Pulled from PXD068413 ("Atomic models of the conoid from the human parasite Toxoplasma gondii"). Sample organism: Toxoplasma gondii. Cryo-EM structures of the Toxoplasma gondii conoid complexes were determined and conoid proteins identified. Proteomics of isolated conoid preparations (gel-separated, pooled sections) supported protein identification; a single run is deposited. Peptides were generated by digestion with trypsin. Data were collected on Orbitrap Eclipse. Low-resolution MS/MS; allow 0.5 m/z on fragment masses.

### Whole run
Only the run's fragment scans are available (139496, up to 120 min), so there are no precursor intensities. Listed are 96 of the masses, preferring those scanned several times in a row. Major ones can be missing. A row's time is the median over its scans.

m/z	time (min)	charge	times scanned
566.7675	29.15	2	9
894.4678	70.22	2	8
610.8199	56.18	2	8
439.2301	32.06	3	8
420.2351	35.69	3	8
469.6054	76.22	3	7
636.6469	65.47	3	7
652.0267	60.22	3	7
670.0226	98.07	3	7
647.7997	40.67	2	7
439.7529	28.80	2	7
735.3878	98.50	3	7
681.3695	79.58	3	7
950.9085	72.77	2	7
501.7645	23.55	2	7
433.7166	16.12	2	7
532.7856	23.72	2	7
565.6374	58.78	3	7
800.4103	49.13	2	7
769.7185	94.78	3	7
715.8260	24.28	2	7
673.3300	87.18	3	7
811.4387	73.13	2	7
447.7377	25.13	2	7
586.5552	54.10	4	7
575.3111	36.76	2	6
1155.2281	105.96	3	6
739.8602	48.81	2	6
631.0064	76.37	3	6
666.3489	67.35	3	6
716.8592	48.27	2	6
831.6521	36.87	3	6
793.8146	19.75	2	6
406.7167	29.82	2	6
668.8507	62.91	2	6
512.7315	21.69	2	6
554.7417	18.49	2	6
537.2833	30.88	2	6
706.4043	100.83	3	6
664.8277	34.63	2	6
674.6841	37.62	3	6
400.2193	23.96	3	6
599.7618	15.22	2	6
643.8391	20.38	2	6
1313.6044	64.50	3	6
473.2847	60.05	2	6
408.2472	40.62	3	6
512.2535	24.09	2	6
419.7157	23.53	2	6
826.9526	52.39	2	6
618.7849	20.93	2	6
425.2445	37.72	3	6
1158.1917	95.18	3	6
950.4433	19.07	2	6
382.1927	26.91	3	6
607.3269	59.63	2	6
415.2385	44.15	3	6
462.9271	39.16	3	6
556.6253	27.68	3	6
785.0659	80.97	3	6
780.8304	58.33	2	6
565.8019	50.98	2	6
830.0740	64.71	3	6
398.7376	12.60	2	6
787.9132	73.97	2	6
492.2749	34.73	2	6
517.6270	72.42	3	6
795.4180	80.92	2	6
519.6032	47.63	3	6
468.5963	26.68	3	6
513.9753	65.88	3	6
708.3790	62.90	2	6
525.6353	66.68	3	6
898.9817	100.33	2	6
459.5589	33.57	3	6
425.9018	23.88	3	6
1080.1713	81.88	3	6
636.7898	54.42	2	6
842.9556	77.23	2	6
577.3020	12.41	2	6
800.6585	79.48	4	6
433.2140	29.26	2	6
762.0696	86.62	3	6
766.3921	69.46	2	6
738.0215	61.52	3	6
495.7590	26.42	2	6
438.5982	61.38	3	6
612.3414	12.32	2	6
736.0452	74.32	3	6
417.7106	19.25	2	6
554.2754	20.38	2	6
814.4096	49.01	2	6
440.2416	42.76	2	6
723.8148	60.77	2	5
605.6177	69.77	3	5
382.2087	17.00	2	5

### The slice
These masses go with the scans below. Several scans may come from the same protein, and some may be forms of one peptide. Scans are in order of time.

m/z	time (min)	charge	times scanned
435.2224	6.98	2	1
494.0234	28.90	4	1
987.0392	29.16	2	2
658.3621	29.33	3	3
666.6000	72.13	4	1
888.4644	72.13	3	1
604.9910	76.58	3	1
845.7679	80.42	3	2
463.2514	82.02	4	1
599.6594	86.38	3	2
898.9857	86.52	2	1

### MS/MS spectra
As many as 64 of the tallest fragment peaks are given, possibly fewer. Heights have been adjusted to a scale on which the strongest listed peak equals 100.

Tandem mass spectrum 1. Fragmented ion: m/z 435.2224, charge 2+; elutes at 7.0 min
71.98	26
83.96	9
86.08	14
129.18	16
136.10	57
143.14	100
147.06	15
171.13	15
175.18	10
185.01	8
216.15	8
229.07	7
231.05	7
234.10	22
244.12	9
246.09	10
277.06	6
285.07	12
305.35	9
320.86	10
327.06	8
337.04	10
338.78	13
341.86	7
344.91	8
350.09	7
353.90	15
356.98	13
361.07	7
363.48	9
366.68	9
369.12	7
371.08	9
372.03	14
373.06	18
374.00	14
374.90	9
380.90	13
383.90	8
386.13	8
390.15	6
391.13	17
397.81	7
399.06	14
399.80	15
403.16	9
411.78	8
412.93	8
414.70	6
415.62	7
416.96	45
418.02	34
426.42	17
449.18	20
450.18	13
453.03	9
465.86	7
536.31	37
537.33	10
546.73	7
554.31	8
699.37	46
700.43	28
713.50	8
Best hit: AVYSSGASK (confident, 99%)
From: acid phosphatase (GAP50, A0A125YT84)
Matched peaks: 71.98 is V immonium; 136.10 is Y immonium; 143.14 is a2; 147.06 is y1; 171.13 is b2; 234.10 is y2; 350.09 is y7++; 399.80 is y8++; 403.16 is b4-H2O; 426.42 is prec-H2O++; 449.18 is y5; 536.31 is y6; 537.33 is y6 M+1; 699.37 is y7

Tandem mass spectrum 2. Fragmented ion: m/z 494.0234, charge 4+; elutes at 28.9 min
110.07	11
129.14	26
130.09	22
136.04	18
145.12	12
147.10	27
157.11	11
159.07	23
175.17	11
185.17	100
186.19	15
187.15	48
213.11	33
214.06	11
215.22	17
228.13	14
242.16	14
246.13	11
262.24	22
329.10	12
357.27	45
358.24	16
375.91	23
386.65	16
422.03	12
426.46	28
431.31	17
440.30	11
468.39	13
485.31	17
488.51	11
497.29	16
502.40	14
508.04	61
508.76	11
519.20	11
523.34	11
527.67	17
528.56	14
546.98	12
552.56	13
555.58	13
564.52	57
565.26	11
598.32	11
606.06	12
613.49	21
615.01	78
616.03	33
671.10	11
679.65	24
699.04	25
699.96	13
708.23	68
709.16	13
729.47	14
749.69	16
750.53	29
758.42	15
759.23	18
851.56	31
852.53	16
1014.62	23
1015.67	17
Best hit: LVSGTTGETLYTHKQPLK (confident, 99%)
From: acid phosphatase (GAP50, A0A125YT84)
Matched peaks: 110.07 is H immonium; 129.14 is y1-H2O; 136.04 is Y immonium; 147.10 is y1; 185.17 is a2; 213.11 is b2; 357.27 is y3 or b4; 426.46 is y7++; 440.30 is b5-H2O; 485.31 is y4; 508.04 is y8++; 564.52 is y9++; 598.32 is b7-H2O; 613.49 is y5; 615.01 is y10++; 679.65 is y11++; 708.23 is y12++; 750.53 is y6; 758.42 is y13++; 851.56 is y7; 852.53 is y7 M+1; 1014.62 is y8; 1015.67 is y8 M+1

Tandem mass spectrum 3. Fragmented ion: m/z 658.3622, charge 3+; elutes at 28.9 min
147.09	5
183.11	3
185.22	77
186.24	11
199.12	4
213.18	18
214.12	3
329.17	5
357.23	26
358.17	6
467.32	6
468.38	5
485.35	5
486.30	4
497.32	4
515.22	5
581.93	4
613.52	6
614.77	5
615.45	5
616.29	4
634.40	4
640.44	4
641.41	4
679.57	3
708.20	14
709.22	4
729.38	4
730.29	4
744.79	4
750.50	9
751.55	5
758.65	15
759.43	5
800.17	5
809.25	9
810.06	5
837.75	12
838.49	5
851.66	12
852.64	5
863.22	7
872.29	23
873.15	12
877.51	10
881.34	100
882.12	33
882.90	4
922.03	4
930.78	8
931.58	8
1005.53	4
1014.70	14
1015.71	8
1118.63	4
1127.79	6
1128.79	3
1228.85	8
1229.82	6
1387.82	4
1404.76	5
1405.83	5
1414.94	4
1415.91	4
Same neutral mass as scan 2, at another charge and at about the same time. Shared peaks include that scan's y4, y5, y6, y7, y8, y11++, y12++ and y13++.
Best hit: LVSGTTGETLYTHKQPLK (confident, 99%)
From: acid phosphatase (GAP50, A0A125YT84)
Matched peaks: 147.09 is y1; 185.22 is a2; 213.18 is b2; 357.23 is y3 or b4; 467.32 is y4-H2O; 485.35 is y4; 613.52 is y5; 679.57 is y11++; 708.20 is y12++; 750.50 is y6; 751.55 is y6 M+1; 758.65 is y13++; 809.25 is y14++ or b15++; 837.75 is y15++; 851.66 is y7; 852.64 is y7 M+1; 872.29 is y16-H2O++; 881.34 is y16++; 930.78 is y17++; 1014.70 is y8; 1015.71 is y8 M+1; 1127.79 is y9; 1128.79 is y9 M+1; 1228.85 is y10; 1229.82 is y10 M+1; 1414.94 is y12; 1415.91 is y12 M+1

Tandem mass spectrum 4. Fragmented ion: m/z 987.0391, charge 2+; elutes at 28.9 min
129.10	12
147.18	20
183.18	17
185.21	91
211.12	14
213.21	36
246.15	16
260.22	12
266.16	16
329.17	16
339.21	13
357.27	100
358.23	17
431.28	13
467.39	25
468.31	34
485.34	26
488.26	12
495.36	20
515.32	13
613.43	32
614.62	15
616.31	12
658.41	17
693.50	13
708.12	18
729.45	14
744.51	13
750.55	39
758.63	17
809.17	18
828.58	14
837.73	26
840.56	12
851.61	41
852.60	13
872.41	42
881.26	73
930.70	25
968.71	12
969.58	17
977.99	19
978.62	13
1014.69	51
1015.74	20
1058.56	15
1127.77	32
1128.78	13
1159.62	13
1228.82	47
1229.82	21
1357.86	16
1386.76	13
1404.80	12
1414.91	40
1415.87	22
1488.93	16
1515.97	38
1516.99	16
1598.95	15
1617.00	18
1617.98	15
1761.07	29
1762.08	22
The same neutral mass as scan 2, at another charge and at about the same time. The peaks in common include that scan's y1, y4, y5, y6, y7, y8, y12++ and y13++.
Best hit: LVSGTTGETLYTHKQPLK (confident, 99%)
From: acid phosphatase (GAP50, A0A125YT84)
Matched peaks: 129.10 is y1-H2O; 147.18 is y1; 185.21 is a2; 213.21 is b2; 260.22 is y2; 339.21 is b4-H2O; 357.27 is b4 or y3; 467.39 is y4-H2O; 485.34 is y4; 613.43 is y5; 614.62 is y5 M+1; 616.31 is b7; 708.12 is y12++; 750.55 is y6; 758.63 is y13++; 809.17 is y14++ or b15++; 828.58 is b9-H2O or y15-H2O++; 837.73 is y15++; 851.61 is y7; 852.60 is y7 M+1; 881.26 is y16++; 930.70 is y17++; 977.99 is prec-H2O++; 1014.69 is y8; 1015.74 is y8 M+1; 1127.77 is y9; 1128.78 is y9 M+1; 1228.82 is y10; 1229.82 is y10 M+1; 1357.86 is y11; 1414.91 is y12; 1415.87 is y12 M+1; 1488.93 is b14; 1515.97 is y13; 1516.99 is y13 M+1; 1598.95 is b15-H2O or y14-H2O; 1617.00 is y14; 1617.98 is y14 M+1; 1761.07 is y16; 1762.08 is y16 M+1

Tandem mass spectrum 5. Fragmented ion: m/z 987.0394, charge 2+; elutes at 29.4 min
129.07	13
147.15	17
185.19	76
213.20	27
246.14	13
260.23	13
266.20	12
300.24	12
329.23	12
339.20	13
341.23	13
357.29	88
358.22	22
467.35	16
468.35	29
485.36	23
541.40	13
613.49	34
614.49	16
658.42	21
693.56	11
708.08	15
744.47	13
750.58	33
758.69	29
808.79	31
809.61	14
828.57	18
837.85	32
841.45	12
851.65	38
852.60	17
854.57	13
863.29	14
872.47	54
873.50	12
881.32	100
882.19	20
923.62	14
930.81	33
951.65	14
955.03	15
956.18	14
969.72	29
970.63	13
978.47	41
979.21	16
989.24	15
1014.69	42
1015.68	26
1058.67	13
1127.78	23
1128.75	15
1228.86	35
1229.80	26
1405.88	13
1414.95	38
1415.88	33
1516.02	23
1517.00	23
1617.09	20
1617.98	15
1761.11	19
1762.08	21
Same neutral mass as scan 2, at another charge. The peaks in common include that scan's y1, y4, y5, y6, y7, y8, y12++ and y13++.
Best hit: LVSGTTGETLYTHKQPLK (confident, 99%)
From: acid phosphatase (GAP50, A0A125YT84)
Matched peaks: 147.15 is y1; 185.19 is a2; 213.20 is b2; 260.23 is y2; 300.24 is b3; 357.29 is b4 or y3; 467.35 is y4-H2O; 468.35 is y4-NH3; 485.36 is y4; 541.40 is b6-H2O; 613.49 is y5; 614.49 is y5 M+1; 708.08 is y12++; 750.58 is y6; 758.69 is y13++; 828.57 is b9-H2O or y15-H2O++; 837.85 is y15++; 851.65 is y7; 852.60 is y7 M+1; 881.32 is y16++; 930.81 is y17++; 978.47 is prec-H2O++; 1014.69 is y8; 1015.68 is y8 M+1; 1127.78 is y9; 1128.75 is y9 M+1; 1228.86 is y10; 1229.80 is y10 M+1; 1414.95 is y12; 1415.88 is y12 M+1; 1516.02 is y13; 1517.00 is y13 M+1; 1617.09 is y14 or b15; 1761.11 is y16; 1762.08 is y16 M+1

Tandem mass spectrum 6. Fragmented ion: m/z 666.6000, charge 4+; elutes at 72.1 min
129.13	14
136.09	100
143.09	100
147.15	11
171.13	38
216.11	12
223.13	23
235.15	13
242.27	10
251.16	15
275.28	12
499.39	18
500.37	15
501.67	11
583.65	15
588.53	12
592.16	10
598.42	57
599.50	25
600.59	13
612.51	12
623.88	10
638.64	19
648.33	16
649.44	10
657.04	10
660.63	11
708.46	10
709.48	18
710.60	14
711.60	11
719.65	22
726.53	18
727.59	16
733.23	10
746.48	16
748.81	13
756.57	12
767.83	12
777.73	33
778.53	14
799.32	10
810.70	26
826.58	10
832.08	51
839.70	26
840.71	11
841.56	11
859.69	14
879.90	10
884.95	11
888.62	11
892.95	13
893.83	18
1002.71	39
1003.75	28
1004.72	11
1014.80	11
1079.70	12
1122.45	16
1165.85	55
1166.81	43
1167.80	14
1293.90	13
Best hit: AVYSSGASKGDSM(ox)LQYYLQPLLKK (confident, 99%)
From: acid phosphatase (GAP50, A0A125YT84)
Matched peaks: 129.13 is y1-H2O; 136.09 is Y immonium; 143.09 is a2; 147.15 is y1; 171.13 is b2; 275.28 is y2; 583.65 is y9++; 598.42 is y5; 599.50 is y5 M+1; 709.48 is y6-NH3; 719.65 is y19+++; 726.53 is y6; 777.73 is y12++; 839.70 is y7; 840.71 is y7 M+1; 1002.71 is y8; 1003.75 is y8 M+1; 1014.80 is y17++; 1122.45 is y20++; 1165.85 is y21++ or y9; 1293.90 is y10

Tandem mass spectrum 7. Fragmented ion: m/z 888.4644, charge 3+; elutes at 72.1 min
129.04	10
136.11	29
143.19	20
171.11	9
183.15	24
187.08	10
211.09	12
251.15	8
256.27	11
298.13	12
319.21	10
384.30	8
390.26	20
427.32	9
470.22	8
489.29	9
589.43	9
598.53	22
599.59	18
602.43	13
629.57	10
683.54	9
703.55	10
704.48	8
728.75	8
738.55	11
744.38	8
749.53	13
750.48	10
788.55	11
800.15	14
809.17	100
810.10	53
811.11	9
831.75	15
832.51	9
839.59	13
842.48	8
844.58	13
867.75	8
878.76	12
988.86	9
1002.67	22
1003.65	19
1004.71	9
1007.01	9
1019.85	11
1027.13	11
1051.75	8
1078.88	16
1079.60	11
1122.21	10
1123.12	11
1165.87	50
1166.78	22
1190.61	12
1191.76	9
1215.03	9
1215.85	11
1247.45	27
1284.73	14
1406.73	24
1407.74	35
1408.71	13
The same neutral mass as scan 6, in a different charge state and at about the same time. The peaks in common include that scan's b2, y5, y7, y8 and y20++.
Best hit: AVYSSGASKGDSM(ox)LQYYLQPLLKK (probable, 90%)
From: acid phosphatase (GAP50, A0A125YT84)
Matched peaks: 136.11 is Y immonium; 143.19 is a2; 171.11 is b2; 598.53 is y5; 629.57 is b13++; 831.75 is b16++ or y22+++; 839.59 is y7; 878.76 is y14++; 1002.67 is y8; 1078.88 is y19++; 1122.21 is y20++; 1165.87 is y9 or y21++; 1247.45 is y22++; 1406.73 is y11

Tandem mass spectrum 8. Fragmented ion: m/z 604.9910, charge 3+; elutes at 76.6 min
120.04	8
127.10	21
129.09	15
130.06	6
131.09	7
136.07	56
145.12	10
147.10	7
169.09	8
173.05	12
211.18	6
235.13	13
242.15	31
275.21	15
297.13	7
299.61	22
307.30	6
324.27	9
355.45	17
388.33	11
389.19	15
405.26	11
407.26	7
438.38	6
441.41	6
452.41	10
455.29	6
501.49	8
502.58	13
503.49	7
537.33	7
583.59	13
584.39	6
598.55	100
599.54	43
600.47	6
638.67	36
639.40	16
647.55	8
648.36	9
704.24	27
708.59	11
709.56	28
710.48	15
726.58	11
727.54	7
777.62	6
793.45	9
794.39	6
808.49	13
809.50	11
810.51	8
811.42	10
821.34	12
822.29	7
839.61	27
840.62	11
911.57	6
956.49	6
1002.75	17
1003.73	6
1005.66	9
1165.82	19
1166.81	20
Against scan 6, this peptide measures about 850.42 Da lighter. Shared peaks include that scan's y1, y2, y5, y6, y7, y8, y9++ and y12++.
Best hit: GDSM(ox)LQYYLQPLLKK (confident, 99%)
From: acid phosphatase (GAP50, A0A125YT84)
Matched peaks: 129.09 is y1-H2O; 136.07 is Y immonium; 145.12 is a2; 147.10 is y1; 173.05 is b2; 242.15 is b3-H2O; 275.21 is y2; 388.33 is y3; 389.19 is b4-H2O; 407.26 is b4; 501.49 is y4; 583.59 is y9++; 598.55 is y5; 599.54 is y5 M+1; 647.55 is y10++; 648.36 is b6; 704.24 is y11++; 708.59 is y6-H2O; 709.56 is y6-NH3; 710.48 is y6-NH3 M+1; 726.58 is y6; 727.54 is y6 M+1; 777.62 is y12++; 793.45 is b7-H2O; 811.42 is b7; 821.34 is y13++; 839.61 is y7; 840.62 is y7 M+1; 956.49 is b8-H2O; 1002.75 is y8; 1003.73 is y8 M+1; 1165.82 is y9

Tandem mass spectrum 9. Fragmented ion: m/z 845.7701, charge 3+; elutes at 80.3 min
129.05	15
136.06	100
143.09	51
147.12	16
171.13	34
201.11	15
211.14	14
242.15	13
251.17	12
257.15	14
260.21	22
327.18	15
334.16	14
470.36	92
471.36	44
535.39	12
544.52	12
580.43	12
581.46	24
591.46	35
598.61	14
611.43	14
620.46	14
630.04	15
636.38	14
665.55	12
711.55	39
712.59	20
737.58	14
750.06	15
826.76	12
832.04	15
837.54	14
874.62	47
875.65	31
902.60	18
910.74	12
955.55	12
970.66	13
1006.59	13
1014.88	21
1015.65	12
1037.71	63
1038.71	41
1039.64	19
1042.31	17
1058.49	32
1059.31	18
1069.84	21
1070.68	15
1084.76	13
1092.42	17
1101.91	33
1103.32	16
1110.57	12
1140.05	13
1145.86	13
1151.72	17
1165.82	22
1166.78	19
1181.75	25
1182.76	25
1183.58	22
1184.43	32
Compared with scan 6, this peptide measures about 128.08 Da lighter. Recurring here: that scan's b2 and y1. Moved by the same mass, divided by the ion's charge: scan 6's y5 to 470.36 (y4 here), y7 to 711.55 (y6 here), y8 to 874.62 (y7 here), y10 to 1165.82 (y9 here), y20++ to 1058.49 (y19++ here).
Best hit: AVYSSGASKGDSM(ox)LQYYLQPLLK (probable, 90%)
From: acid phosphatase (GAP50, A0A125YT84)
Matched peaks: 136.06 is Y immonium; 143.09 is a2; 147.12 is y1; 171.13 is b2; 260.21 is y2; 334.16 is b3; 470.36 is y4; 580.43 is y5-H2O; 581.46 is y5-NH3; 620.46 is b13-H2O++; 636.38 is b7; 711.55 is y6; 712.59 is y6 M+1; 750.06 is b15++; 874.62 is y7; 875.65 is y7 M+1; 1014.88 is y18++; 1037.71 is y8; 1038.71 is y8 M+1; 1058.49 is y19++; 1101.91 is y20++; 1110.57 is b12; 1165.82 is y9; 1166.78 is y9 M+1

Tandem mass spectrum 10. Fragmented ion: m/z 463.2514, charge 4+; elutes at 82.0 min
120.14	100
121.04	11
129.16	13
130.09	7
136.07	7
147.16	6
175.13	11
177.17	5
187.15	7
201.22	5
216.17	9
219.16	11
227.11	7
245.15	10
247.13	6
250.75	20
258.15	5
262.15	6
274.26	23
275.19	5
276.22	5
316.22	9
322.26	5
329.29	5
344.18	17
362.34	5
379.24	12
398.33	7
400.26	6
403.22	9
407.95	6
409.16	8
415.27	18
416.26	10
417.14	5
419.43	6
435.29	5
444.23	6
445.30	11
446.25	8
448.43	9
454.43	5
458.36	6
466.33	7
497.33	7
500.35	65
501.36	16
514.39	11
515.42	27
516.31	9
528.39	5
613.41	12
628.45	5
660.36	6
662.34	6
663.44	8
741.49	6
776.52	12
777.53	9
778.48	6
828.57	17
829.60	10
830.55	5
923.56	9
Best hit: KSIDAFNFVSQLPEVR (confident, 99%)
From: acid phosphatase (GAP50, A0A125YT84)
Matched peaks: 120.14 is F immonium; 175.13 is y1; 216.17 is b2; 250.75 is y4++; 274.26 is y2; 329.29 is b3; 403.22 is y3; 444.23 is b4; 497.33 is b5-H2O; 500.35 is y4; 501.36 is y4 M+1; 515.42 is b5; 516.31 is b5 M+1; 613.41 is y5; 662.34 is b6; 741.49 is y6; 776.52 is b7; 828.57 is y7; 829.60 is y7 M+1; 923.56 is b8

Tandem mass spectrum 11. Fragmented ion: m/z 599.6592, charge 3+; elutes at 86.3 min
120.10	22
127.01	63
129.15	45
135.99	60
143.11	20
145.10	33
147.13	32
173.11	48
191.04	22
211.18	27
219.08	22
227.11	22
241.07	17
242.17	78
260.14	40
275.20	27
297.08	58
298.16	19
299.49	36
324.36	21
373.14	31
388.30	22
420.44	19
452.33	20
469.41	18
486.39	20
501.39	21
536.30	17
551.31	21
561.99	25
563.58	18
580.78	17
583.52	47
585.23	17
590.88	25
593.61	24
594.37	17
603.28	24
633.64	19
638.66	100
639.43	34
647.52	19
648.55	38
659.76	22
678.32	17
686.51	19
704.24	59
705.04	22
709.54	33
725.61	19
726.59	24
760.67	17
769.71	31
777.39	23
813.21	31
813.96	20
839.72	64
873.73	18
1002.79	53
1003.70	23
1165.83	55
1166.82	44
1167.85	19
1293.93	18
Relative to scan 8, this peptide measures about 16.00 Da lighter. Recurring here: that scan's y4, y6, y7, y8, y9, y9++, y10++ and y11++. Shifted by that mass, divided by the ion's charge: scan 8's y12++ to 769.71, y13++ to 813.21.
Best hit: GDSMLQYYLQPLLKK (confident, 99%)
From: acid phosphatase (GAP50, A0A125YT84)
Matched peaks: 129.15 is y1-H2O; 135.99 is Y immonium; 145.10 is a2; 147.13 is y1; 173.11 is b2; 242.17 is b3-H2O; 260.14 is b3; 275.20 is y2; 373.14 is b4-H2O; 388.30 is y3; 420.44 is y7++; 486.39 is b5-H2O; 501.39 is y4; 536.30 is b9++; 583.52 is y9++; 647.52 is y10++; 704.24 is y11++; 726.59 is y6; 769.71 is y12++; 777.39 is b7-H2O; 813.21 is y13++; 839.72 is y7; 1002.79 is y8; 1003.70 is y8 M+1; 1165.83 is y9; 1166.82 is y9 M+1; 1293.93 is y10

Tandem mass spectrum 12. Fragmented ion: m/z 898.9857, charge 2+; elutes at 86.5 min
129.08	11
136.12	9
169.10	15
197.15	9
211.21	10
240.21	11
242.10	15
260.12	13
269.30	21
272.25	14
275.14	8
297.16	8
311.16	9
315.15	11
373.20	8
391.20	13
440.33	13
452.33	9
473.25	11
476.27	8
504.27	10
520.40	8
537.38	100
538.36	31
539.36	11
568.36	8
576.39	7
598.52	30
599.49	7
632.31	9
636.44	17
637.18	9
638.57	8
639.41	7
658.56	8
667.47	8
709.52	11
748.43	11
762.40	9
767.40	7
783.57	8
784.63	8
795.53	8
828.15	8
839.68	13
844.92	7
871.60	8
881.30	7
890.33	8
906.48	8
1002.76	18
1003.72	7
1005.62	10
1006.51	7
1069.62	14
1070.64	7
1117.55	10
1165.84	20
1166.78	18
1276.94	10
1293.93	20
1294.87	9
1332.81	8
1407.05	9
Same neutral mass as scan 11, at another charge and at about the same time. The peaks in common include scan 11's b3, y7, y8, y9 and y10.
Best hit: GDSMLQYYLQPLLKK (confident, 99%)
From: acid phosphatase (GAP50, A0A125YT84)
Matched peaks: 136.12 is Y immonium; 242.10 is b3-H2O; 260.12 is b3; 373.20 is b4-H2O; 391.20 is b4; 476.27 is a5; 504.27 is b5; 598.52 is y5; 599.49 is y5 M+1; 632.31 is b6; 709.52 is y6-NH3; 767.40 is a7; 795.53 is b7; 839.68 is y7; 890.33 is prec-H2O++; 1002.76 is y8; 1003.72 is y8 M+1; 1165.84 is y9; 1166.78 is y9 M+1; 1293.93 is y10; 1294.87 is y10 M+1; 1407.05 is y11

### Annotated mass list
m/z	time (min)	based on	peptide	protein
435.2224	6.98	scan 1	AVYSSGASK	GAP50
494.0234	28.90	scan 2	LVSGTTGETLYTHKQPLK	GAP50
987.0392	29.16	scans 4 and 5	LVSGTTGETLYTHKQPLK	GAP50
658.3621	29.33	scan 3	LVSGTTGETLYTHKQPLK	GAP50
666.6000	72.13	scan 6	AVYSSGASKGDSM(ox)LQYYLQPLLKK	GAP50
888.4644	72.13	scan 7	AVYSSGASKGDSM(ox)LQYYLQPLLKK	GAP50
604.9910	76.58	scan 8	GDSM(ox)LQYYLQPLLKK	GAP50
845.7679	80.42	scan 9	AVYSSGASKGDSM(ox)LQYYLQPLLK	GAP50
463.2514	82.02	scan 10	KSIDAFNFVSQLPEVR	GAP50
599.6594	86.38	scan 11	GDSMLQYYLQPLLKK	GAP50
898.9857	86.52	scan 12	GDSMLQYYLQPLLKK	GAP50

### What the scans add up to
- Scans 1, 2, 3, 4, 5, 6, 7, 8, 9, 10, 11 and 12: 6 peptides of acid phosphatase (GAP50, A0A125YT84). These scans cover residues 258-281, 348-365 and 371-386 of its 431 residues.